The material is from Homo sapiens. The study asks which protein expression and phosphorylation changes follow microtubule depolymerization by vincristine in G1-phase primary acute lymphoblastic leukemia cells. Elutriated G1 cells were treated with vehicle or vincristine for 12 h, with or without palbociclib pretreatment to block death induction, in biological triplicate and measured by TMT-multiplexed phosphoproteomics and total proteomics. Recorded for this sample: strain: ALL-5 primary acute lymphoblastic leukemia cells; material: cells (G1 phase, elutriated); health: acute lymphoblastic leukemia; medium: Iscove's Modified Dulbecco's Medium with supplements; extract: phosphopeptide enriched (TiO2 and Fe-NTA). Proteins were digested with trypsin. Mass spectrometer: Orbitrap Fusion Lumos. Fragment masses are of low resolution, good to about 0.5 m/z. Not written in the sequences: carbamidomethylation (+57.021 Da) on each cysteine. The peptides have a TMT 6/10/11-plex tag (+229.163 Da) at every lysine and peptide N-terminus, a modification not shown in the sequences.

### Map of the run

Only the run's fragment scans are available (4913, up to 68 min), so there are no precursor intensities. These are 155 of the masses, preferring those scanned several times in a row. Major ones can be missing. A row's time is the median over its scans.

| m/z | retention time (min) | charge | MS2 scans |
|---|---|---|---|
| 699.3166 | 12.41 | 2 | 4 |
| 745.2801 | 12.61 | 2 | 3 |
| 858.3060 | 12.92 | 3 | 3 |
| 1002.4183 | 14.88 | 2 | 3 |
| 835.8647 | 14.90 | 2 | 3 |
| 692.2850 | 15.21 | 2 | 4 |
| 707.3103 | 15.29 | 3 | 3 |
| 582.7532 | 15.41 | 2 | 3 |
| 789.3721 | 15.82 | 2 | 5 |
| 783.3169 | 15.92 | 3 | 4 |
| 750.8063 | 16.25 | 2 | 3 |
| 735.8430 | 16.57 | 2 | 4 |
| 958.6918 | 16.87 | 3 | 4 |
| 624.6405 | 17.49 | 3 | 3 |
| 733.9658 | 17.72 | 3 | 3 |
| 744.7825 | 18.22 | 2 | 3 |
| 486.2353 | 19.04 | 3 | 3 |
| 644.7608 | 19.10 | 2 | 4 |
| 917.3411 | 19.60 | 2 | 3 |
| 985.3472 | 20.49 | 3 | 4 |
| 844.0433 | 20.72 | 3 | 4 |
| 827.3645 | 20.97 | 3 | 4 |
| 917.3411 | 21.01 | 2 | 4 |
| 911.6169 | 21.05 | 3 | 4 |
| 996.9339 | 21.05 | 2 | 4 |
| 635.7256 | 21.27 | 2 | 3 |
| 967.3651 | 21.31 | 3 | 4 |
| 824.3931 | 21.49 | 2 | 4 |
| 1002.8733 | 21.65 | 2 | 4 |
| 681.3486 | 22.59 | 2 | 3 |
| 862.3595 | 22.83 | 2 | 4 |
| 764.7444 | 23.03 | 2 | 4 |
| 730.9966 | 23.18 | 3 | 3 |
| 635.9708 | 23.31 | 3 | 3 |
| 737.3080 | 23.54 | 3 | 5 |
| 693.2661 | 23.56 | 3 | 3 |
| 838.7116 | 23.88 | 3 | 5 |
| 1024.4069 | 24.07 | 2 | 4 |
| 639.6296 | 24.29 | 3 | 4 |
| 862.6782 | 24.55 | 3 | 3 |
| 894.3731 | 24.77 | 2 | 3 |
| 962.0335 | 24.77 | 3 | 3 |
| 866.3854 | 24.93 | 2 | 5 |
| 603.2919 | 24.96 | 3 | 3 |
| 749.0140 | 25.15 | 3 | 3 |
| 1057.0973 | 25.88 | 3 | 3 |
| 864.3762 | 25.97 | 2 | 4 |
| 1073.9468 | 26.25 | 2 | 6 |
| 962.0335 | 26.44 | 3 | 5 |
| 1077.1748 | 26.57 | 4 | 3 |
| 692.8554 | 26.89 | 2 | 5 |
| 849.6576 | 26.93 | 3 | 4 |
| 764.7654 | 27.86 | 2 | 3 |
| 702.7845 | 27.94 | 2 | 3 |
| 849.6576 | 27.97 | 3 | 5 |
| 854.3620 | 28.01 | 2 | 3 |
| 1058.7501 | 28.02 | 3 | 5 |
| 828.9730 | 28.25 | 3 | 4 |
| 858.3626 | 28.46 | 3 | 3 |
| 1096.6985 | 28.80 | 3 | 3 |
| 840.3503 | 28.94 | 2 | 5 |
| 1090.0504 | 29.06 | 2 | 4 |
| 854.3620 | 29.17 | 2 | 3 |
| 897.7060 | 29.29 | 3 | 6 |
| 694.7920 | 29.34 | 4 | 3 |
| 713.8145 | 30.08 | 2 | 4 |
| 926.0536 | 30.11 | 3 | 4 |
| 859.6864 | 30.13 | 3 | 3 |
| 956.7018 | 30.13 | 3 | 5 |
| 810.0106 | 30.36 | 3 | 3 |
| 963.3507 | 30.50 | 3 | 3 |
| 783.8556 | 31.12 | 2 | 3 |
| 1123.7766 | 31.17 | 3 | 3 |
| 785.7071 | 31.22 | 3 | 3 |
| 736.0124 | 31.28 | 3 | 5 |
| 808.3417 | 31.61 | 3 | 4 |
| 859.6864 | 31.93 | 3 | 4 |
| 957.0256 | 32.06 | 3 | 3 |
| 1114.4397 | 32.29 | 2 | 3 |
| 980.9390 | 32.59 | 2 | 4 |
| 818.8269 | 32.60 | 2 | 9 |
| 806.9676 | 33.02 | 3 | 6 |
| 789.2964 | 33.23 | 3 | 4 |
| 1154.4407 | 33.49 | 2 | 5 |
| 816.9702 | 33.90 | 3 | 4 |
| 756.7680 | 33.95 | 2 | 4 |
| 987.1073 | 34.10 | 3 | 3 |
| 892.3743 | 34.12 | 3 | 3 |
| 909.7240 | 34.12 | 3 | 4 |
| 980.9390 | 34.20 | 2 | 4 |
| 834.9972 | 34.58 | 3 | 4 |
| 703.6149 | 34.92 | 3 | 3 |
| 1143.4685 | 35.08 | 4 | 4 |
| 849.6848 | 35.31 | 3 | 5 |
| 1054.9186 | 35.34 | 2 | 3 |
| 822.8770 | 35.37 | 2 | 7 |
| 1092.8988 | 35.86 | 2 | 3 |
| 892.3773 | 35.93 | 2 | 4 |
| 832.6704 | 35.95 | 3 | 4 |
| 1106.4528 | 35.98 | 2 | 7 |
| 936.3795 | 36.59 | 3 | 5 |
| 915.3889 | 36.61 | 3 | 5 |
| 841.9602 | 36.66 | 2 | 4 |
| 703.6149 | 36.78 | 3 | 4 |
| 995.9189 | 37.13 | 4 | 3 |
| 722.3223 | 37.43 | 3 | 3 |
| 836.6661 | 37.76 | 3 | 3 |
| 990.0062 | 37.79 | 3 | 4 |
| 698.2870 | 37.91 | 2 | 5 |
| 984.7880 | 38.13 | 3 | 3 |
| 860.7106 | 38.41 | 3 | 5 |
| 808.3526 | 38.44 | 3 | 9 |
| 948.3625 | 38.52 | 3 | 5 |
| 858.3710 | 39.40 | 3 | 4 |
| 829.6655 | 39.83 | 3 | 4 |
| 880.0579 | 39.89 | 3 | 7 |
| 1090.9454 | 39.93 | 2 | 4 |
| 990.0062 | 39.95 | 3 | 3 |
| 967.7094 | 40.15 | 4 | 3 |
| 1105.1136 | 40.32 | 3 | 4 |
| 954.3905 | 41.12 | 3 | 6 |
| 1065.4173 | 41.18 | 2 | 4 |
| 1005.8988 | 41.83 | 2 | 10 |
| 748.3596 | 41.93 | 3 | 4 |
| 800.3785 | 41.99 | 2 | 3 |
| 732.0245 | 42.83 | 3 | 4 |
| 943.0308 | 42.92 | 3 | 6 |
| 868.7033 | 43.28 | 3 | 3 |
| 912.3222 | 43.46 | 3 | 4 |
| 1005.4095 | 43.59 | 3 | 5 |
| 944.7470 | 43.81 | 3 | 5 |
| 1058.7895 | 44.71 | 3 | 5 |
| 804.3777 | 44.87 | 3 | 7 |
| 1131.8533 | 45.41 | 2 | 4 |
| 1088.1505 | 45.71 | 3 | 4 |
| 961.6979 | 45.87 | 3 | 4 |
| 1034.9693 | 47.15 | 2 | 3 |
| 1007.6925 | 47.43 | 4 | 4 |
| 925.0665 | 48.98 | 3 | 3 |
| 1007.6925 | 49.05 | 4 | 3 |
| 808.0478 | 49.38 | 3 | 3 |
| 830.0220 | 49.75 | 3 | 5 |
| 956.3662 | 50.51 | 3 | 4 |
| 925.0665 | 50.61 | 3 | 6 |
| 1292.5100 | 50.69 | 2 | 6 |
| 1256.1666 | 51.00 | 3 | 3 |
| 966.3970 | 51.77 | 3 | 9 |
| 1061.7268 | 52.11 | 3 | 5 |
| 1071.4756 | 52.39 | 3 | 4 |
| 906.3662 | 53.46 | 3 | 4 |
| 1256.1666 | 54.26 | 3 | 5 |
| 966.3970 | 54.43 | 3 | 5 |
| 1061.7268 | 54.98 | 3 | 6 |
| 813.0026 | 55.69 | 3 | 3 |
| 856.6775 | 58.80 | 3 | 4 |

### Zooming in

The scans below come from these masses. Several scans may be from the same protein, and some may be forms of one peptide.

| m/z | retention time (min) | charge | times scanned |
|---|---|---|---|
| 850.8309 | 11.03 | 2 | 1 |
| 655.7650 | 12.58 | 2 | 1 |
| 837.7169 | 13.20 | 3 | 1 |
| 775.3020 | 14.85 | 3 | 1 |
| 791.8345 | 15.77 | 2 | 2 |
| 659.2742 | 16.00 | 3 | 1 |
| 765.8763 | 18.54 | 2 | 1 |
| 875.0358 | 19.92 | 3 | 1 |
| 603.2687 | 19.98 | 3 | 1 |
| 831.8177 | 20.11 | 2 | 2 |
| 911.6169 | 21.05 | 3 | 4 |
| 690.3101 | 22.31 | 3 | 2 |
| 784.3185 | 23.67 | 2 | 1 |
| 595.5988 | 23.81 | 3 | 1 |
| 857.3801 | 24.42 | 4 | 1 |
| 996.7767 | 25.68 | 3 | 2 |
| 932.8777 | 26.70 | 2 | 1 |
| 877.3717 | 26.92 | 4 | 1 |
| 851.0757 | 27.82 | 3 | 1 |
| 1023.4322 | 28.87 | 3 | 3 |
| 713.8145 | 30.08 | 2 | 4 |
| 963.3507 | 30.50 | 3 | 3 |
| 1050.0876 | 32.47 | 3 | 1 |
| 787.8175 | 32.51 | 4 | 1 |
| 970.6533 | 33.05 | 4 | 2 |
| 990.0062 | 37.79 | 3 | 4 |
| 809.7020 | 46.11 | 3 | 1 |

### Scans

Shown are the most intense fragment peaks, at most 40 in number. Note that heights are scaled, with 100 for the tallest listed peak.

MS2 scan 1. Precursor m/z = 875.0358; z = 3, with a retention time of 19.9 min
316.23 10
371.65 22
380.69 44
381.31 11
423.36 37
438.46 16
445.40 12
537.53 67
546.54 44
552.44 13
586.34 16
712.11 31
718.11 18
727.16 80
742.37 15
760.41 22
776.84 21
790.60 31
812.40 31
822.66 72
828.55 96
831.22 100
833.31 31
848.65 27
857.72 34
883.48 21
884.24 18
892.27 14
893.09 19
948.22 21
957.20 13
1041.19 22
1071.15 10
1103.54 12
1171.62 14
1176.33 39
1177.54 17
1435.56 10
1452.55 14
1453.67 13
Ion assignments:
316.23  y6(2+)
380.69  y7(2+)
423.36  b5(2+)
438.46  y8(2+)
445.40  y4
537.53  y10-98(2+)
552.44  b7(2+) or b3-18
586.34  y10(2+)
712.11  y13-98(2+)
718.11  b10-18(2+)
727.16  b10(2+)
742.37  y7-18
760.41  y7
883.48  b13-98(2+)
948.22  b14-98(2+)
1041.19  b16-98(2+)
1103.54  b7
1171.62  y10
1176.33  b19-98(2+)
1452.55  b10
1453.67  b10 13C
Leading candidate: RIACDEEFSDS(+79.97)EDEGEGGRR
Probability: 0.80
Competing matches: RIACDEEFS(+79.97)DSEDEGEGGRR - 0.10
Positional isomers that this scan does not fully resolve.
Protein: Histone deacetylase 2 (HDAC2, Q92769)

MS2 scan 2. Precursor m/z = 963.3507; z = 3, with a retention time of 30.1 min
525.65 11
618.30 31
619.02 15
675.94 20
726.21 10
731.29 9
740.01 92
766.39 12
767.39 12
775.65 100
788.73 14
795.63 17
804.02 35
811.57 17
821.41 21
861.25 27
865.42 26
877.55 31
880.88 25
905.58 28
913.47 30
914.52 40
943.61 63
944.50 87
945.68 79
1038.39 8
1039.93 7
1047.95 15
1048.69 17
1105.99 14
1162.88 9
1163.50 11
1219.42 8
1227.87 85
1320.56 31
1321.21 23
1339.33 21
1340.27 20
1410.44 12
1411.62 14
Ion assignments:
525.65  b7(2+)
618.30  b9(2+)
675.94  b10(2+)
726.21  b12-98(2+)
740.01  b11(2+)
766.39  b12-18(2+)
775.65  b12(2+)
804.02  b13(2+)
861.25  b14(2+)
1038.39  y8
1047.95  b17(2+)
1162.88  b19(2+)
1227.87  b20(2+)
1320.56  b21(2+)
1339.33  y11
1340.27  y11 13C
1410.44  y12
Leading candidate: AIHSS(+79.97)DEGEDQAGDEDEDDEWDD
Probability: 0.50
Competing matches: AIHS(+79.97)SDEGEDQAGDEDEDDEWDD - 0.50
Positional isomers that this scan does not fully resolve.
Protein: Actin nucleation-promoting factor WAS (WAS, P42768)

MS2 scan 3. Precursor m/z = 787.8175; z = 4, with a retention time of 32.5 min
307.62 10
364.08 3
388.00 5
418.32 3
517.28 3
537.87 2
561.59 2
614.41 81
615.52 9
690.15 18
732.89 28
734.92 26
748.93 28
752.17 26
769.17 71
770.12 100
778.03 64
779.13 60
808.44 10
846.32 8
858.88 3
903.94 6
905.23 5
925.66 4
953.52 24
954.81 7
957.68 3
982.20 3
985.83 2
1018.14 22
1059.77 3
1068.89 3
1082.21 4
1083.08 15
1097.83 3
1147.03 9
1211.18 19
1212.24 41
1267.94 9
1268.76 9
Ion assignments:
307.62  y5(2+)
418.32  y3
517.28  y4
614.41  y5
615.52  y5 13C
748.93  y19-98(3+)
846.32  b11(2+)
903.94  b12(2+)
953.52  b13(2+)
1018.14  b14(2+)
1097.83  b16-98(2+)
1147.03  b16(2+)
1211.18  b17(2+)
1267.94  b18(2+) or b19-98(2+)
Leading candidate: S(+79.97)QT(+79.97)TTERDS(+79.97)DTDVEEEELPVENR
Probability: 0.10
Competing matches: S(+79.97)QTT(+79.97)TERDS(+79.97)DTDVEEEELPVENR - 0.10; SQT(+79.97)T(+79.97)TERDS(+79.97)DTDVEEEELPVENR - 0.10; S(+79.97)QT(+79.97)TTERDSDT(+79.97)DVEEEELPVENR - 0.05; anything else - 0.65
Positional isomers that this scan does not fully resolve.
Protein: Mediator of DNA damage checkpoint protein 1 (MDC1, Q14676), if the peptide is right

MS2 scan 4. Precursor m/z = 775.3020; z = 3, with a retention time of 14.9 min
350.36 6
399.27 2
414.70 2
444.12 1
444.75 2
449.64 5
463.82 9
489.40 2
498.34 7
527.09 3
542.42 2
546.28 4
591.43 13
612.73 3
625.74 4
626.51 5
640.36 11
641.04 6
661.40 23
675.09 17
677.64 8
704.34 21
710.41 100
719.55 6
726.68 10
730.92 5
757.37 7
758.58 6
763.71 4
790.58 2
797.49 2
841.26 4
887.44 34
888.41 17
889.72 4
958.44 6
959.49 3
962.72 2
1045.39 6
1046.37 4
Ion assignments:
350.36  b4-98(2+)
399.27  b4(2+)
463.82  b5(2+)
546.28  y6
591.43  b8-98(2+)
640.36  b8(2+)
675.09  y7 or b9-18(2+)
710.41  b10-18(2+)
887.44  y9
888.41  y9 13C
889.72  b13(2+)
958.44  y10
959.49  y10 13C
1045.39  y11
1046.37  y11 13C
Leading candidate: RES(+79.97)DES(+79.97)GESAPDEGGEGAR
Probability: 0.99
Competing matches: none in contention
Protein: Autophagy-related protein 9A (ATG9A, Q7Z3C6)

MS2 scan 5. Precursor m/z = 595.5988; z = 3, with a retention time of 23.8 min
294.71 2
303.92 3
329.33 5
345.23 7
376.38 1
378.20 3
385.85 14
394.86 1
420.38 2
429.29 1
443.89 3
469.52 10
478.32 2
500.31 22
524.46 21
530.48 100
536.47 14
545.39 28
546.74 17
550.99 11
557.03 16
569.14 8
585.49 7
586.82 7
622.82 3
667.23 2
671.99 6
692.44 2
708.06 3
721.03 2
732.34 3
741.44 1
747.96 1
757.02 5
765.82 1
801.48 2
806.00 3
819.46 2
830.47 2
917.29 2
Ion assignments:
294.71  b3(2+)
329.33  b4-98(2+)
345.23  b1
378.20  b4(2+)
385.85  b5-98(2+)
469.52  b6-18(2+)
478.32  b6(2+)
500.31  y4
550.99  b7-18(2+)
667.23  y5
671.99  y11-98(2+)
692.44  b10-98(2+)
721.03  y11(2+)
757.02  b11-98(2+)
806.00  b11(2+)
819.46  y7-98
Leading candidate: DSRS(+79.97)LSYS(+79.97)PVER
Probability: 0.75
Competing matches: DS(+79.97)RSLSYS(+79.97)PVER - 0.20
Positional isomers that this scan does not fully resolve.
Protein: Serine/arginine repetitive matrix protein 2 (SRRM2, Q9UQ35)

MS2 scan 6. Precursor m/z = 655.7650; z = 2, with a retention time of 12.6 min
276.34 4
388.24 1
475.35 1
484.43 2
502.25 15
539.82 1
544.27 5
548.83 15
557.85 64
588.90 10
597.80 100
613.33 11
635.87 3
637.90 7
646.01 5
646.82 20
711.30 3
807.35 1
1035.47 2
Ion assignments:
276.34  y2
475.35  b3
502.25  y4
544.27  b4-98
646.82  p-18(2+)
711.30  b5-98
1035.47  b7
Leading candidate: SASS(+79.97)S(+79.97)PETR
Probability: 0.85
Competing matches: SAS(+79.97)SS(+79.97)PETR - 0.05
Positional isomers that this scan does not fully resolve.
Protein: Serine/arginine repetitive matrix protein 2 (SRRM2, Q9UQ35)

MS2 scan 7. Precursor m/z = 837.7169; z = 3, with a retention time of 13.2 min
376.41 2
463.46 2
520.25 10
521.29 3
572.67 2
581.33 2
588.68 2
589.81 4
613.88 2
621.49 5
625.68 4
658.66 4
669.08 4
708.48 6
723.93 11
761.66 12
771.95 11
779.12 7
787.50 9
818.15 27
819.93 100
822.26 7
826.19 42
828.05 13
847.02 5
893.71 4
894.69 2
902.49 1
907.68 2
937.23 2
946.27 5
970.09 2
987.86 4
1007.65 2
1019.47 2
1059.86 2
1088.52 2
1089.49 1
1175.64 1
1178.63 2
Ion assignments:
463.46  y2
520.25  y3
521.29  y3 13C
589.81  y10(2+)
621.49  y4
625.68  y11(2+)
669.08  y12(2+)
708.48  y5
1007.65  y8
1088.52  b8
1089.49  b8 13C
1178.63  y10
Leading candidate: NSTSS(+79.97)TSNSSAGNNANSTGSK
Probability: 0.20
Competing matches: NSTS(+79.97)STSNSSAGNNANSTGSK - 0.15; NSTSSTS(+79.97)NSSAGNNANSTGSK - 0.15; NS(+79.97)TSSTSNSSAGNNANSTGSK - 0.15; anything else - 0.35
Positional isomers that this scan does not fully resolve.
Protein: LIM domain-binding protein 2 (LDB2, O43679), if the peptide is right

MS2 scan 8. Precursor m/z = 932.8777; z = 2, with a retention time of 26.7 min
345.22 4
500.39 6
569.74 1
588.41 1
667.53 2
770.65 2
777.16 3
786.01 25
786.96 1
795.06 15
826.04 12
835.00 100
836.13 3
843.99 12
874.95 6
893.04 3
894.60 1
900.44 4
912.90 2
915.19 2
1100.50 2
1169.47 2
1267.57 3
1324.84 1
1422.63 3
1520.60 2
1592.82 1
Ion assignments:
345.22  b1
500.39  y4
588.41  b3
770.65  b5-98
1100.50  b7-98
1267.57  b8-98
1422.63  y11-98
1592.82  b11-98
Leading candidate: DSRS(+79.97)LS(+79.97)YS(+79.97)PVER
Probability: 0.55
Competing matches: DS(+79.97)RSLS(+79.97)YS(+79.97)PVER - 0.10; DSRS(+79.97)LSY(+79.97)S(+79.97)PVER - 0.10; DS(+79.97)RS(+79.97)LSYS(+79.97)PVER - 0.05; anything else - 0.20
Positional isomers that this scan does not fully resolve.
Protein: Serine/arginine repetitive matrix protein 2 (SRRM2, Q9UQ35), if the peptide is right

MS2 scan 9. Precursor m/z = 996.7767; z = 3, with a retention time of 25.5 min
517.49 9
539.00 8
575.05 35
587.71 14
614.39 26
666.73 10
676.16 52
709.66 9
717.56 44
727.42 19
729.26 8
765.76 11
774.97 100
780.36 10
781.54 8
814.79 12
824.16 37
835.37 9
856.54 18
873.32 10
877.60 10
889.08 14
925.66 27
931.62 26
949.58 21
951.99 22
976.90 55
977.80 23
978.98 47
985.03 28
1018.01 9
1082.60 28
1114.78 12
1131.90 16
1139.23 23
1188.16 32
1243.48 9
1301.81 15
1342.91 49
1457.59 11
Ion assignments:
517.49  b7(2+) or y4
575.05  b8(2+)
614.39  y5
717.56  b11-98(2+)
727.42  y6
729.26  y12(2+)
774.97  b12-98(2+)
780.36  y13(2+)
824.16  b12(2+)
856.54  y7
873.32  b13(2+)
877.60  b6
889.08  b14-98(2+)
1018.01  b16-98(2+)
1082.60  b17-98(2+)
1131.90  b17(2+)
1139.23  b18-98(2+)
1188.16  b18(2+)
1301.81  b21-98(2+)
1457.59  y12
Leading candidate: SQTTTERDS(+79.97)DTDVEEEELPVENR
Probability: 0.55
Competing matches: SQTTTERDSDT(+79.97)DVEEEELPVENR - 0.15; S(+79.97)QTTTERDSDTDVEEEELPVENR - 0.15
Positional isomers that this scan does not fully resolve.
Protein: Mediator of DNA damage checkpoint protein 1 (MDC1, Q14676)

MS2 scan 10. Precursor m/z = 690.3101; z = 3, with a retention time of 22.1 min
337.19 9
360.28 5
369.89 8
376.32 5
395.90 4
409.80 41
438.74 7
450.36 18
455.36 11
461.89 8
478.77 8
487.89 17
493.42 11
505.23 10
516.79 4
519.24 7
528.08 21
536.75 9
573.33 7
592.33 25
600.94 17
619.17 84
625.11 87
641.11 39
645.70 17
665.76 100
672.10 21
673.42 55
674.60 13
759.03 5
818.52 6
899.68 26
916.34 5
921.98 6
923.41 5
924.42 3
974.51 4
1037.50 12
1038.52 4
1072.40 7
Ion assignments:
337.19  y4(2+)
360.28  b4-98(2+)
376.32  y1
450.36  y6(2+)
455.36  b2-98
493.42  b6-18(2+)
505.23  y2
536.75  b7-98(2+)
625.11  b8-18(2+)
673.42  y4
674.60  y4 13C
759.03  y11(2+)
818.52  b5-98
899.68  y6
916.34  b5
1072.40  b7-98
Leading candidate: RS(+79.97)PS(+79.97)VSS(+79.97)PEPAEK
Probability: 0.85
Competing matches: RS(+79.97)PS(+79.97)VS(+79.97)SPEPAEK - 0.10
Positional isomers that this scan does not fully resolve.
Protein: Serine/arginine repetitive matrix protein 2 (SRRM2, Q9UQ35)

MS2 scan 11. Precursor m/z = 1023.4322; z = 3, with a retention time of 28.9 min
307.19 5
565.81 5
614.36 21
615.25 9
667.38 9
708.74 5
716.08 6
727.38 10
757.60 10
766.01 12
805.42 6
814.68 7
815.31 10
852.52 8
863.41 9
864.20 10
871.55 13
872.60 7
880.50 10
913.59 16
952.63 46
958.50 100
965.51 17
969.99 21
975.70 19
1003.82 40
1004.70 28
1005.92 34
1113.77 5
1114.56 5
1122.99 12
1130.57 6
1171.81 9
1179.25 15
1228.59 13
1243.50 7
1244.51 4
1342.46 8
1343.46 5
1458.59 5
Ion assignments:
565.81  b8-98(2+)
614.36  y5
615.25  y5 13C
727.38  b4 or y6
757.60  b11-98(2+)
815.31  y20(3+) or b12-98(2+)
864.20  b12(2+) or b13-98(2+)
913.59  b13(2+)
1130.57  b8-98
1171.81  y19(2+) or b17(2+)
1179.25  b18-98(2+)
1228.59  b8
1243.50  y10
1244.51  y10 13C
Leading candidate: S(+79.97)QTTTERDS(+79.97)DTDVEEEELPVENR
Probability: 0.25
Competing matches: S(+79.97)QTTTERDSDT(+79.97)DVEEEELPVENR - 0.20; SQTT(+79.97)TERDS(+79.97)DTDVEEEELPVENR - 0.05; SQTTT(+79.97)ERDS(+79.97)DTDVEEEELPVENR - 0.05; anything else - 0.45
Positional isomers that this scan does not fully resolve.
Protein: Mediator of DNA damage checkpoint protein 1 (MDC1, Q14676), if the peptide is right

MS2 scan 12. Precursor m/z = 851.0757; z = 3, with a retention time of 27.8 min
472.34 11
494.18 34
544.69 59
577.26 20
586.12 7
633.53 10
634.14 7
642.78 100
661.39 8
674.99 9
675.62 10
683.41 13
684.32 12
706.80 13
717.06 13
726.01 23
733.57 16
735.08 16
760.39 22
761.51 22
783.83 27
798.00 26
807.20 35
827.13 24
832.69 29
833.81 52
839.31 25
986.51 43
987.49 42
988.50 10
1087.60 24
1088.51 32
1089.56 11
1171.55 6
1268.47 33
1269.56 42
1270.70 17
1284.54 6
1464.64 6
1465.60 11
Ion assignments:
472.34  b2
494.18  y9(2+)
544.69  y10(2+)
586.12  b9-98(2+)
633.53  y12-18(2+)
642.78  y12(2+)
683.41  b10(2+)
706.80  y13(2+)
760.39  y7
783.83  b12(2+)
986.51  y9
1087.60  y10
1268.47  b9
1464.64  b11
Leading candidate: LEPS(+79.97)TSTDQPVTPEPTSQATR
Probability: 0.35
Competing matches: LEPSTS(+79.97)TDQPVTPEPTSQATR - 0.35; LEPST(+79.97)STDQPVTPEPTSQATR - 0.10; LEPSTST(+79.97)DQPVTPEPTSQATR - 0.10
Positional isomers that this scan does not fully resolve.
Protein: Mediator of DNA damage checkpoint protein 1 (MDC1, Q14676)

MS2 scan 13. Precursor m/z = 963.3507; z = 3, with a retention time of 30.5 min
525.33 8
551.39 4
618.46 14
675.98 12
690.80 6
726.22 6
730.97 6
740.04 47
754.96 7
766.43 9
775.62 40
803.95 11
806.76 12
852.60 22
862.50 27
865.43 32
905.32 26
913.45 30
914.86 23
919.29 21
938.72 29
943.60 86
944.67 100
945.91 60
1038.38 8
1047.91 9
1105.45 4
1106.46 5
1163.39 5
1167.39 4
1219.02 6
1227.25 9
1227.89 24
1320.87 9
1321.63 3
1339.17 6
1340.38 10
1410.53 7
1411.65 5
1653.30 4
Ion assignments:
525.33  b7(2+)
551.39  b3
618.46  b9(2+)
675.98  b10(2+)
690.80  b11-98(2+)
726.22  b12-98(2+)
730.97  b11-18(2+)
740.04  b11(2+)
754.96  b13-98(2+)
766.43  b12-18(2+)
775.62  b12(2+)
803.95  b13(2+)
852.60  b14-18(2+)
905.32  y7-18
1038.38  y8
1047.91  b17(2+)
1105.45  b18(2+)
1106.46  b8
1163.39  b19(2+)
1167.39  y9
1227.89  b20(2+)
1320.87  b21(2+)
1339.17  y11
1410.53  y12
1411.65  y12 13C
1653.30  y14
Leading candidate: AIHSS(+79.97)DEGEDQAGDEDEDDEWDD
Probability: 0.50
Competing matches: AIHS(+79.97)SDEGEDQAGDEDEDDEWDD - 0.45
Positional isomers that this scan does not fully resolve.
Protein: Actin nucleation-promoting factor WAS (WAS, P42768)

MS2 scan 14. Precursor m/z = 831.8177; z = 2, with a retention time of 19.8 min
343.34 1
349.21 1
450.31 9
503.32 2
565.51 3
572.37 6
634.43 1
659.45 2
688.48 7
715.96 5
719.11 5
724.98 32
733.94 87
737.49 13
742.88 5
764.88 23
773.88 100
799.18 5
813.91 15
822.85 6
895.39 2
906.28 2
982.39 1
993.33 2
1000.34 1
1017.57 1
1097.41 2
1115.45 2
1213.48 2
Ion assignments:
343.34  b1
349.21  y3
450.31  y4
503.32  b2
565.51  y5
572.37  b3-98
634.43  y6-98
659.45  b4-98
822.85  p-18(2+)
895.39  y9-98
993.33  y9
1000.34  b7-98
1115.45  b8-98
1213.48  b8
Leading candidate: LCS(+79.97)SSSS(+79.97)DTSSR
Probability: 0.45
Competing matches: LCS(+79.97)SSS(+79.97)SDTSSR - 0.20; LCS(+79.97)SS(+79.97)SSDTSSR - 0.15; anything else - 0.20
Positional isomers that this scan does not fully resolve.
Protein: Zinc finger C3HC-type protein 1 (ZC3HC1, Q86WB0)

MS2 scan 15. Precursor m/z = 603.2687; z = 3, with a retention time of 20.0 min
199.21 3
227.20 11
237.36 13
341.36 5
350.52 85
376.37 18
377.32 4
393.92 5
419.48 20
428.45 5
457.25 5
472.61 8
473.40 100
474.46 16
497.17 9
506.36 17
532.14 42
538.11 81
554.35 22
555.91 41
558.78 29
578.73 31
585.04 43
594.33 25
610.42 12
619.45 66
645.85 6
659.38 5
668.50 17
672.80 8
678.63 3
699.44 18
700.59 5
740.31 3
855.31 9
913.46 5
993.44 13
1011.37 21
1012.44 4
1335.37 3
Ion assignments:
237.36  y2(2+)
350.52  y4(2+)
376.37  y1
377.32  y1 13C
393.92  y5(2+)
419.48  b6-18(2+)
473.40  y2
474.46  y2 13C
506.36  b8-98(2+)
578.73  y8(2+)
619.45  b10-98(2+)
659.38  b10-18(2+)
668.50  b10(2+)
699.44  y4
700.59  y4 13C
740.31  b5
855.31  b6
1011.37  b8-98
1012.44  b8-98 13C
1335.37  b10
Leading candidate: AQS(+79.97)GSDS(+79.97)SPEPK
Probability: 0.45
Competing matches: AQS(+79.97)GSDSS(+79.97)PEPK - 0.25; AQSGS(+79.97)DS(+79.97)SPEPK - 0.15; AQSGS(+79.97)DSS(+79.97)PEPK - 0.10
Positional isomers that this scan does not fully resolve.
Protein: Serine/arginine repetitive matrix protein 2 (SRRM2, Q9UQ35)

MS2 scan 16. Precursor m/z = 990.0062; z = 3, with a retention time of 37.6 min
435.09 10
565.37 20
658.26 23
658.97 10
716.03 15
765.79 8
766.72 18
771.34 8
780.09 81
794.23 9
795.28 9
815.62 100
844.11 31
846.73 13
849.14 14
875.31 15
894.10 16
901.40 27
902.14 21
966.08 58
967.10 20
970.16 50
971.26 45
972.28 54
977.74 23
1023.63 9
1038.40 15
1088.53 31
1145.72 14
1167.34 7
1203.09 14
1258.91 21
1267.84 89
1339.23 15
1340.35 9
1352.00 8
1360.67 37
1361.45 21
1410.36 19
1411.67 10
Ion assignments:
435.09  y3
565.37  b7(2+)
658.26  b9(2+)
716.03  b10(2+)
766.72  b12-98(2+)
780.09  b11(2+)
794.23  y6
815.62  b12(2+)
844.11  b13(2+)
901.40  b14(2+)
966.08  b15(2+)
972.28  a6
1023.63  b16(2+)
1038.40  y8
1145.72  b18(2+)
1167.34  y9
1203.09  b19(2+)
1258.91  b20-17(2+) or b20-18(2+)
1267.84  b20(2+)
1339.23  y11
1340.35  y11 13C
1360.67  b21(2+)
1410.36  y12
Leading candidate: AIHS(+79.97)S(+79.97)DEGEDQAGDEDEDDEWDD
Probability: 0.99
Competing matches: none in contention
Protein: Actin nucleation-promoting factor WAS (WAS, P42768)

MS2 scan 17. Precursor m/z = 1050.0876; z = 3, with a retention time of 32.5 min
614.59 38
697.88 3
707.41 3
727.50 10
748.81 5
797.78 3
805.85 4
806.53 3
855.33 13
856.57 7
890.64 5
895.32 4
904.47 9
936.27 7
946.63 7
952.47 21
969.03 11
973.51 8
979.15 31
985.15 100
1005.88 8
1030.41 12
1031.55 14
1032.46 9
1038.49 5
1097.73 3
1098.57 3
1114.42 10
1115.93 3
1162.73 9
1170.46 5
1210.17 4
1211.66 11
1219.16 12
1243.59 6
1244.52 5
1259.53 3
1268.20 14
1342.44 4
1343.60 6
Ion assignments:
614.59  y5
727.50  y6
969.03  b14-98(2+)
985.15  y8
1114.42  y9
1162.73  b17-98(2+) or y19-18(2+)
1211.66  b17(2+)
1219.16  b18-98(2+)
1243.59  y10
1244.52  y10 13C
1268.20  b18(2+)
Leading candidate: S(+79.97)QT(+79.97)TTERDSDT(+79.97)DVEEEELPVENR
Probability: 0.10
Competing matches: S(+79.97)QT(+79.97)TTERDS(+79.97)DTDVEEEELPVENR - 0.10; S(+79.97)QTT(+79.97)TERDSDT(+79.97)DVEEEELPVENR - 0.10; S(+79.97)QTT(+79.97)TERDS(+79.97)DTDVEEEELPVENR - 0.10; anything else - 0.60
Positional isomers that this scan does not fully resolve.
Protein: Mediator of DNA damage checkpoint protein 1 (MDC1, Q14676), if the peptide is right

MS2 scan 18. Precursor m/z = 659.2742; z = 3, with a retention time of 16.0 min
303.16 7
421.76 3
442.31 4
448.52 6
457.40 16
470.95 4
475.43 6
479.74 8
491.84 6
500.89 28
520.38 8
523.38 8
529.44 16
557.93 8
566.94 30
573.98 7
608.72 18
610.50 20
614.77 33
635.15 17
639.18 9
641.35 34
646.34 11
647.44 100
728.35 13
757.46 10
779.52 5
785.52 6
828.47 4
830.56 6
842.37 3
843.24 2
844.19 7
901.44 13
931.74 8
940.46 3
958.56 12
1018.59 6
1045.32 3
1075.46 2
Ion assignments:
303.16  y2
442.31  y8-18(2+)
457.40  y4-18
475.43  y4
479.74  y9(2+)
500.89  b8-18(2+)
523.38  y10(2+)
529.44  b9-18(2+)
557.93  b10-18(2+)
566.94  b10(2+)
573.98  y11(2+)
610.50  b11(2+)
646.34  b4
757.46  y6
828.47  b15-18(2+)
830.56  b6
844.19  y7
901.44  y8 or b16(2+)
931.74  b7
940.46  y9-18
958.56  y9
1018.59  b8
1045.32  y10
1075.46  b9
Leading candidate: VDDSPSTSGGSS(+79.97)DGDQR
Probability: 0.75
Competing matches: VDDSPSTSGGS(+79.97)SDGDQR - 0.25
Positional isomers that this scan does not fully resolve.
Protein: Ubiquitin-conjugating enzyme E2 E2 (UBE2E2, Q96LR5)

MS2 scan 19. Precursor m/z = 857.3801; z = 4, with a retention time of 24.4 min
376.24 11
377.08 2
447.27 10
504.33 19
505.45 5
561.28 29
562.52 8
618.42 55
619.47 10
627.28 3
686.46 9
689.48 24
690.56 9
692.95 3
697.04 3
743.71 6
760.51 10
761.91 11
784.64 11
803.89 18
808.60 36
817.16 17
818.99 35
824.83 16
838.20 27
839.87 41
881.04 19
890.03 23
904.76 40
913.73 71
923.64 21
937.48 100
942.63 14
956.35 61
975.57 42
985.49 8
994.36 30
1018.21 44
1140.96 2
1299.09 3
Ion assignments:
376.24  y1
377.08  y1 13C
447.27  y2
504.33  y3
505.45  y3 13C
561.28  y4
618.42  y5
619.47  y5 13C
627.28  b8(2+)
686.46  b4
689.48  y6
690.56  y6 13C
692.95  y19-98(3+)
760.51  y7
890.03  b20(3+)
904.76  b22-98(3+)
913.73  b21(3+)
923.64  b23-98(3+)
937.48  b22(3+)
942.63  b24-98(3+) or y9-18
956.35  b23(3+)
994.36  b25(3+)
Leading candidate: LVEDERS(+79.97)DREETES(+79.97)SEGEEAAAGGGAK
Probability: 0.25
Competing matches: LVEDERS(+79.97)DREETESS(+79.97)EGEEAAAGGGAK - 0.20; LVEDERSDREETES(+79.97)S(+79.97)EGEEAAAGGGAK - 0.20; LVEDERS(+79.97)DREET(+79.97)ESSEGEEAAAGGGAK - 0.10; anything else - 0.25
Positional isomers that this scan does not fully resolve.
Protein: Ceramide synthase 2 (CERS2, Q96G23), if the peptide is right

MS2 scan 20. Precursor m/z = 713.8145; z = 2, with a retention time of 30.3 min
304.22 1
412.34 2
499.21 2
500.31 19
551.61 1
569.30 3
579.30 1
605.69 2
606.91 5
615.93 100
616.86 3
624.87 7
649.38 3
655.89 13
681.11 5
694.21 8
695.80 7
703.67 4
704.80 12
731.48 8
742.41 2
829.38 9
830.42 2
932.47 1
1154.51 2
Ion assignments:
304.22  y2
412.34  b2-98
499.21  b3-98
500.31  y4
579.30  b3-18
649.38  y5-18
704.80  p-18(2+)
742.41  b4-18
829.38  b5-98
932.47  y8-98
1154.51  b8-98
Leading candidate: S(+79.97)LSYS(+79.97)PVER
Probability: 0.98
Competing matches: none in contention
Protein: Serine/arginine repetitive matrix protein 2 (SRRM2, Q9UQ35)

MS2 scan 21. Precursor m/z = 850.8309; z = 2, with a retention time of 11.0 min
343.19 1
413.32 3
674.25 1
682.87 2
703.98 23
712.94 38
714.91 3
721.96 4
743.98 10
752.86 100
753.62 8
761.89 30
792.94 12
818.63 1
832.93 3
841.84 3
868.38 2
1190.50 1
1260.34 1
Ion assignments:
343.19  y3
413.32  b3-98
714.91  b11-98(2+)
841.84  p-18(2+)
868.38  b6
1260.34  b9-98
Leading candidate: GGS(+79.97)GYHS(+79.97)RS(+79.97)PAR
Probability: 0.80
Competing matches: anything else - 0.20
Protein: Serine/arginine repetitive matrix protein 2 (SRRM2, Q9UQ35), if the peptide is right

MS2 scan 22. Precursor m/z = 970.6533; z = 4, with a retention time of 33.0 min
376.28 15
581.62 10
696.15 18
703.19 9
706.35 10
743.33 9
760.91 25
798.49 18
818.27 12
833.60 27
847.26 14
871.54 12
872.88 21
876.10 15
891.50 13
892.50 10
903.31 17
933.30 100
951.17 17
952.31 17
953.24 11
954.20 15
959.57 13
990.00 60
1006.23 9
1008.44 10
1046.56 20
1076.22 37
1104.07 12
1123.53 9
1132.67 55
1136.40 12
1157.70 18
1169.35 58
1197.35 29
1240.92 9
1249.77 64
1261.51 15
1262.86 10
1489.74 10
Ion assignments:
933.30  y7-18
951.17  y7
990.00  y25-98(3+)
1008.44  y8
1262.86  y20(2+)
Leading candidate: S(+79.97)AAEM(+15.99)YGSSFDLDYNLQRDYYGGMYS(+79.97)FPAR
Probability: 0.20
Competing matches: SAAEM(+15.99)YGS(+79.97)SFDLDYNLQRDYYGGMYS(+79.97)FPAR - 0.15; SAAEM(+15.99)YGSS(+79.97)FDLDYNLQRDYYGGMYS(+79.97)FPAR - 0.10; SAAEM(+15.99)Y(+79.97)GSSFDLDYNLQRDYYGGMYS(+79.97)FPAR - 0.05; anything else - 0.50
Positional isomers that this scan does not fully resolve.
Protein: Heterogeneous nuclear ribonucleoprotein C-like 3 (HNRNPCL3, B7ZW38), if the peptide is right

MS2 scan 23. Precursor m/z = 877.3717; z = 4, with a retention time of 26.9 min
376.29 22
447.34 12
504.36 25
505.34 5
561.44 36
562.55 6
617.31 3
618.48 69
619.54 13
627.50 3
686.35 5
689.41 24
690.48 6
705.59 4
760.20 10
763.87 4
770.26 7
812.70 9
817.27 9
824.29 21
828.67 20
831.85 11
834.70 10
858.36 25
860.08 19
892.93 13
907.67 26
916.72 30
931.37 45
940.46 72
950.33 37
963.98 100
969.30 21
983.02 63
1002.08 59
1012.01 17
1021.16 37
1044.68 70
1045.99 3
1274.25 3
Ion assignments:
376.29  y1
447.34  y2
504.36  y3
505.34  y3 13C
561.44  y4
562.55  y4 13C
618.48  y5
619.54  y5 13C
686.35  b4
689.41  y6
690.48  y6 13C
705.59  b9(2+)
817.27  b18-98(3+)
834.70  b11(2+)
860.08  b19-98(3+)
892.93  b19(3+)
907.67  b21-98(3+)
916.72  b20(3+)
931.37  b22-98(3+)
940.46  b13-98(2+)
950.33  b23-98(3+)
963.98  b22(3+)
969.30  b24-98(3+)
983.02  b23(3+)
1002.08  b24(3+)
1012.01  b26-98(3+)
1021.16  b25(3+)
1044.68  b26(3+)
1274.25  b18(2+)
Leading candidate: LVEDERS(+79.97)DREET(+79.97)ESS(+79.97)EGEEAAAGGGAK
Probability: 0.40
Competing matches: LVEDERS(+79.97)DREET(+79.97)ES(+79.97)SEGEEAAAGGGAK - 0.25; LVEDERS(+79.97)DREETES(+79.97)S(+79.97)EGEEAAAGGGAK - 0.20; LVEDERSDREET(+79.97)ES(+79.97)S(+79.97)EGEEAAAGGGAK - 0.05
Positional isomers that this scan does not fully resolve.
Protein: Ceramide synthase 2 (CERS2, Q96G23)

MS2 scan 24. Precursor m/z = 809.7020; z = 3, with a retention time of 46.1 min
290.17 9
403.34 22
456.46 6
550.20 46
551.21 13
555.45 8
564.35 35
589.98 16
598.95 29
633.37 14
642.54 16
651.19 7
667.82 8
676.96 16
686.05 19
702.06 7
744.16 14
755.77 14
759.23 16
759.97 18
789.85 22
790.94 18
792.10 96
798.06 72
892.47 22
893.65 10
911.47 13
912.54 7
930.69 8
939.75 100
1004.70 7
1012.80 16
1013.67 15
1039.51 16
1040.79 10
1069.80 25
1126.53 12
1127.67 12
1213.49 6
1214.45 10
Ion assignments:
290.17  y2
403.34  y3
456.46  b6(2+)
550.20  y4
551.21  y4 13C
686.05  b11-18(2+)
892.47  y7
893.65  y7 13C
911.47  b6
912.54  b6 13C
930.69  b15-18(2+)
939.75  b15(2+)
1012.80  b16(2+)
1039.51  y8
1069.80  b17(2+)
1126.53  y9
1213.49  y10
1214.45  b9
Leading candidate: VSS(+79.97)QAEDTSSSFDNLFIDR
Probability: 0.50
Competing matches: VS(+79.97)SQAEDTSSSFDNLFIDR - 0.45
Positional isomers that this scan does not fully resolve.
Protein: DNA-directed RNA polymerase II subunit GRINL1A (POLR2M, P0CAP2)

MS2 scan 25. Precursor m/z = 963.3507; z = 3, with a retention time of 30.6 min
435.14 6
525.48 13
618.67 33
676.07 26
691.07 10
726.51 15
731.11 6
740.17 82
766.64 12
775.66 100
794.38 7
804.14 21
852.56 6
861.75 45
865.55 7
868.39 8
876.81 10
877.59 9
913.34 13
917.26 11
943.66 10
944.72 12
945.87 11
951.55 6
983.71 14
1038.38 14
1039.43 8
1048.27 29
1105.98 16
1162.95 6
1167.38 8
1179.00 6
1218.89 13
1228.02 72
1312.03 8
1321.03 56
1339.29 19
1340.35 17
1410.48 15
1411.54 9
Relative to scan 16, this peptide measures about 79.97 Da lighter. Shared peaks include scan 16's y3, y6, y8, y9, y11 and y12. Shifted by that mass, divided by the ion's charge: scan 16's b7(2+) to 525.48, b9(2+) to 618.67, b10(2+) to 676.07, b11(2+) to 740.17, b12(2+) to 775.66.
Ion assignments:
435.14  y3
525.48  b7(2+)
618.67  b9(2+)
676.07  b10(2+)
691.07  b11-98(2+)
726.51  b12-98(2+)
740.17  b11(2+)
766.64  b12-18(2+) or b12-17(2+)
775.66  b12(2+)
794.38  y6
804.14  b13(2+)
852.56  b14-18(2+)
861.75  b14(2+)
876.81  b15-98(2+)
917.26  b15-18(2+) or b15-17(2+)
951.55  b7-98
983.71  b16(2+)
1038.38  y8
1039.43  y8 13C
1048.27  b17(2+)
1162.95  b19(2+)
1167.38  y9
1218.89  b20-17(2+) or b20-18(2+)
1339.29  y11
1340.35  y11 13C
1410.48  y12
1411.54  y12 13C
Leading candidate: AIHSS(+79.97)DEGEDQAGDEDEDDEWDD
Probability: 0.50
Competing matches: AIHS(+79.97)SDEGEDQAGDEDEDDEWDD - 0.50
Positional isomers that this scan does not fully resolve.
Protein: Actin nucleation-promoting factor WAS (WAS, P42768)

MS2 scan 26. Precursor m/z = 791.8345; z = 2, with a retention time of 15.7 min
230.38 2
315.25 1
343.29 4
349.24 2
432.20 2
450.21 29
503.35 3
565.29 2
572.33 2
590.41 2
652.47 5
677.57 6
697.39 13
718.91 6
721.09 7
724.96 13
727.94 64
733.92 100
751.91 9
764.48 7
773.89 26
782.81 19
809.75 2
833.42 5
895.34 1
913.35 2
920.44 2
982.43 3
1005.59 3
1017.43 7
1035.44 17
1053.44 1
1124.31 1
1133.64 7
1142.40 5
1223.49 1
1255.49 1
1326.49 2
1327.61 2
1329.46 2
Ion assignments:
343.29  b1
349.24  y3
450.21  y4
503.35  b2
565.29  y5
572.33  b3-18
590.41  b3
652.47  y6
677.57  b4
764.48  b5
782.81  p-18(2+)
833.42  b6-98
895.34  y9-98
920.44  b7-98
982.43  y10-98
1035.44  b8-98
1133.64  b8
1142.40  y11-98
Leading candidate: LCSSSS(+79.97)SDTSSR
Probability: 0.90
Competing matches: LCSSS(+79.97)SSDTSSR - 0.05
Positional isomers that this scan does not fully resolve.
Protein: Zinc finger C3HC-type protein 1 (ZC3HC1, Q86WB0)

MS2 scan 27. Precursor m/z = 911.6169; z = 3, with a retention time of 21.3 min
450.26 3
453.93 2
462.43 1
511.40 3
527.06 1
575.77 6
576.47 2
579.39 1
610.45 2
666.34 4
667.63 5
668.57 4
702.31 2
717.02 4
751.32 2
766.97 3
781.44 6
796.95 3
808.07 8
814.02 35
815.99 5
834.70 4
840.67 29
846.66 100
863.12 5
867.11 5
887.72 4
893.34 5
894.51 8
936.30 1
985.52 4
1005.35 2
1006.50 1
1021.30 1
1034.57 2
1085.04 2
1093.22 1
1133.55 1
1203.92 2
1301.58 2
Ion assignments: no ion series assigned
Leading candidate: no reliable match

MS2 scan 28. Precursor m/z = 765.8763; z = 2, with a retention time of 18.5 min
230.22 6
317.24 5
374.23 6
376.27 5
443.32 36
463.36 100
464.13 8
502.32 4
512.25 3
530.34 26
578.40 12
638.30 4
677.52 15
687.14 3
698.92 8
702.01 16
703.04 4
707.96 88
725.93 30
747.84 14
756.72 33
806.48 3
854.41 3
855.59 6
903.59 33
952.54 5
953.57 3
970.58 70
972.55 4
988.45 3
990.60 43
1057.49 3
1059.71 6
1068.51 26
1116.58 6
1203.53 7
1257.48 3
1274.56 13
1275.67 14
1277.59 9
Ion assignments:
317.24  b1
374.23  b2
376.27  y1
443.32  b3-18
463.36  y2
530.34  b4-98
578.40  y3
677.52  y4
756.72  p-18(2+)
806.48  y5
854.41  b6
855.59  b7-98
903.59  y6
970.58  b8-98
972.55  y7-98
1057.49  b9-98
1059.71  y8-98
1068.51  b8
1116.58  y9-98
Leading candidate: SGSS(+79.97)PEVDSK
Probability: 0.60
Competing matches: SGS(+79.97)SPEVDSK - 0.35
Positional isomers that this scan does not fully resolve.
Protein: Serine/arginine repetitive matrix protein 2 (SRRM2, Q9UQ35)

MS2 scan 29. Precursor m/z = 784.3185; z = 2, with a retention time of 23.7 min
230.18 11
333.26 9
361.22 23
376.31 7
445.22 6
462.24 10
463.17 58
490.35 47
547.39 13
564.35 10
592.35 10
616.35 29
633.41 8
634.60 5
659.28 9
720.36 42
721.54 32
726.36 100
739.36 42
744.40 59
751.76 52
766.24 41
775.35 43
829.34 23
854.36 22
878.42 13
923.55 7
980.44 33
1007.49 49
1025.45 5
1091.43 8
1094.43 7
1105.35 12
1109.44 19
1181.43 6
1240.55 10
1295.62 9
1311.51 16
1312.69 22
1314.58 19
Ion assignments:
333.26  a1
361.22  b1
376.31  y4
445.22  y5-18
462.24  a2
463.17  y5
490.35  b2
547.39  b3
592.35  y6
616.35  b4-98
739.36  y7
775.35  p-18(2+)
829.34  b5
854.36  y8
878.42  b6-98
923.55  y9-98
980.44  y10-98
1007.49  b7-98
1094.43  b8-98
1105.35  b7
1109.44  y11-98
1181.43  b9-98
1295.62  b11-98
Leading candidate: MEGS(+79.97)DFESSGGR
Probability: 0.99
Competing matches: none in contention
Protein: Inhibitor of growth protein 5 (ING5, Q8WYH8)

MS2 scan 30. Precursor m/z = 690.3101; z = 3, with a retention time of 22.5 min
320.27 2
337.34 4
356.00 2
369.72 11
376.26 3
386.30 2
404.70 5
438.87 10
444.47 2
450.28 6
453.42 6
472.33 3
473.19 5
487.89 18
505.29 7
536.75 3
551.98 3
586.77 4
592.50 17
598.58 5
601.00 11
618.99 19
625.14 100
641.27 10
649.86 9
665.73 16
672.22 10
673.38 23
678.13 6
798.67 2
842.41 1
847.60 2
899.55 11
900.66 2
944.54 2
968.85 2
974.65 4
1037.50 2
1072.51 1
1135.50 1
The same precursor as scan 10 and at about the same time. A modification may sit on another residue here, which would move the fragments between the two sites. The peaks in common include that scan's y1, y2, y4, y4(2+), y6 and y6(2+).
Ion assignments:
320.27  b4-98(2+)
337.34  y4(2+)
376.26  y1
450.28  y6(2+)
453.42  b6-98(2+)
473.19  b2
505.29  y2
536.75  b7-98(2+)
625.14  b8-18(2+)
649.86  b9-98(2+)
673.38  y4
847.60  b12(2+)
899.55  y6
900.66  y6 13C
1072.51  b7-98
1135.50  y8-98
Leading candidate: RSPS(+79.97)VS(+79.97)S(+79.97)PEPAEK
Probability: 0.70
Competing matches: RS(+79.97)PSVS(+79.97)S(+79.97)PEPAEK - 0.25
Positional isomers that this scan does not fully resolve.
Protein: Serine/arginine repetitive matrix protein 2 (SRRM2, Q9UQ35)

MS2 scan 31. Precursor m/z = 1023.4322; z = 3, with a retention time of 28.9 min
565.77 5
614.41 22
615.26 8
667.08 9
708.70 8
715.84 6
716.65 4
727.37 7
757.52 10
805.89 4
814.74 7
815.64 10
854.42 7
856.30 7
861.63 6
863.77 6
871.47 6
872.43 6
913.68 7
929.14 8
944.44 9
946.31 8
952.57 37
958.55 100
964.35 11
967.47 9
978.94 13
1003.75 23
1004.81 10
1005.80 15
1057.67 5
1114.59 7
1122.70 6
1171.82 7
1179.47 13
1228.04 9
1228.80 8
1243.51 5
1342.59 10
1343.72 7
Ion assignments:
565.77  b8-98(2+)
614.41  y5
615.26  y5 13C
667.08  b10-98(2+)
715.84  b10(2+)
757.52  b11-98(2+)
814.74  b12-98(2+)
856.30  y7
913.68  b13(2+)
929.14  b14-98(2+)
967.47  y8-18
1114.59  y9
1179.47  b18-98(2+)
1243.51  y10
1342.59  y11
1343.72  y11 13C
Leading candidate: S(+79.97)QTTTERDSDT(+79.97)DVEEEELPVENR
Probability: 0.25
Competing matches: SQTTTERDS(+79.97)DT(+79.97)DVEEEELPVENR - 0.15; S(+79.97)QTTTERDS(+79.97)DTDVEEEELPVENR - 0.10; SQTTT(+79.97)ERDSDT(+79.97)DVEEEELPVENR - 0.10; anything else - 0.40
Positional isomers that this scan does not fully resolve.
Protein: Mediator of DNA damage checkpoint protein 1 (MDC1, Q14676), if the peptide is right

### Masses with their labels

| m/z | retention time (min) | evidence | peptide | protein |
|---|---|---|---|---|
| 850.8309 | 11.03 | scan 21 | GGS(+79.97)GYHS(+79.97)RS(+79.97)PAR (uncertain) | SRRM2, if the peptide is right |
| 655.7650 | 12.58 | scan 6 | SASS(+79.97)S(+79.97)PETR (site uncertain) | SRRM2 |
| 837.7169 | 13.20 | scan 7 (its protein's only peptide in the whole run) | NSTSS(+79.97)TSNSSAGNNANSTGSK (only a guess) | LDB2, if the peptide is right (rests on one peptide) |
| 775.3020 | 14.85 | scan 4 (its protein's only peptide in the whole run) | RES(+79.97)DES(+79.97)GESAPDEGGEGAR | ATG9A (rests on one peptide) |
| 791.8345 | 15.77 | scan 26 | LCSSSS(+79.97)SDTSSR (site uncertain) | ZC3HC1 |
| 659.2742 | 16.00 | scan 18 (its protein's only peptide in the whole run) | VDDSPSTSGGSS(+79.97)DGDQR (site uncertain) | UBE2E2 (rests on one peptide) |
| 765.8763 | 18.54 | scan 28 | SGSS(+79.97)PEVDSK (site uncertain) | SRRM2 |
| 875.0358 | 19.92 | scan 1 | RIACDEEFSDS(+79.97)EDEGEGGRR (site uncertain) | HDAC2 |
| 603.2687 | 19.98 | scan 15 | AQS(+79.97)GSDS(+79.97)SPEPK (site uncertain) | SRRM2 |
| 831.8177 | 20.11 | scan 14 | LCS(+79.97)SSSS(+79.97)DTSSR (site uncertain) | ZC3HC1 |
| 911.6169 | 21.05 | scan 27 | unknown | - |
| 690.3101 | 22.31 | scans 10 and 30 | RS(+79.97)PS(+79.97)VSS(+79.97)PEPAEK (site uncertain) | SRRM2 |
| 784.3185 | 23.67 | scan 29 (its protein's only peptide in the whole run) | MEGS(+79.97)DFESSGGR | ING5 (rests on one peptide) |
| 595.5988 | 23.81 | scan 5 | DSRS(+79.97)LSYS(+79.97)PVER (site uncertain) | SRRM2 |
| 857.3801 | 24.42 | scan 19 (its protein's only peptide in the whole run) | LVEDERS(+79.97)DREETES(+79.97)SEGEEAAAGGGAK (only a guess) | CERS2, if the peptide is right (rests on one peptide) |
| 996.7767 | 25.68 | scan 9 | SQTTTERDS(+79.97)DTDVEEEELPVENR (site uncertain) | MDC1 |
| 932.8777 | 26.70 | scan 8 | DSRS(+79.97)LS(+79.97)YS(+79.97)PVER (uncertain) | SRRM2, if the peptide is right |
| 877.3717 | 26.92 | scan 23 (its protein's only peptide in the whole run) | LVEDERS(+79.97)DREET(+79.97)ESS(+79.97)EGEEAAAGGGAK (site uncertain) | CERS2 (rests on one peptide) |
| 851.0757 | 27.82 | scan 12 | LEPS(+79.97)TSTDQPVTPEPTSQATR (site uncertain) | MDC1 |
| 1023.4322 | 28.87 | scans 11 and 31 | S(+79.97)QTTTERDS(+79.97)DTDVEEEELPVENR (only a guess) | MDC1, if the peptide is right |
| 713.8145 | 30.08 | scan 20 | S(+79.97)LSYS(+79.97)PVER | SRRM2 |
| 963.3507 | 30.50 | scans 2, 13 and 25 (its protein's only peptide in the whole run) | AIHSS(+79.97)DEGEDQAGDEDEDDEWDD (site uncertain) | WAS (rests on one peptide) |
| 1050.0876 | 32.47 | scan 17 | S(+79.97)QT(+79.97)TTERDSDT(+79.97)DVEEEELPVENR (only a guess) | MDC1, if the peptide is right |
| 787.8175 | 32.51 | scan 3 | S(+79.97)QT(+79.97)TTERDS(+79.97)DTDVEEEELPVENR (only a guess) | MDC1, if the peptide is right |
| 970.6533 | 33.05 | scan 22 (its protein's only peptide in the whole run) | S(+79.97)AAEM(+15.99)YGSSFDLDYNLQRDYYGGMYS(+79.97)FPAR (only a guess) | HNRNPCL3, if the peptide is right (rests on one peptide) |
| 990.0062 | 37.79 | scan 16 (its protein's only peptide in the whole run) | AIHS(+79.97)S(+79.97)DEGEDQAGDEDEDDEWDD | WAS (rests on one peptide) |
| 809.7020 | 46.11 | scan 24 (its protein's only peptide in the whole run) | VSS(+79.97)QAEDTSSSFDNLFIDR (site uncertain) | POLR2M (rests on one peptide) |

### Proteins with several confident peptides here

- Scans 5, 6, 10, 15, 20, 28 and 30: 6 peptides of Serine/arginine repetitive matrix protein 2 (SRRM2, Q9UQ35). These scans cover residues 1579-1588, 1614-1625, 1709-1717, 1726-1738 and 2687-2698 of its 2752 residues. Scans 8 and 21 may belong here too.
- Scans 9 and 12: 2 peptides of Mediator of DNA damage checkpoint protein 1 (MDC1, Q14676). These scans cover residues 445-467 and 1414-1434 of its 2089 residues. Scans 3, 11, 17 and 31 may belong here too.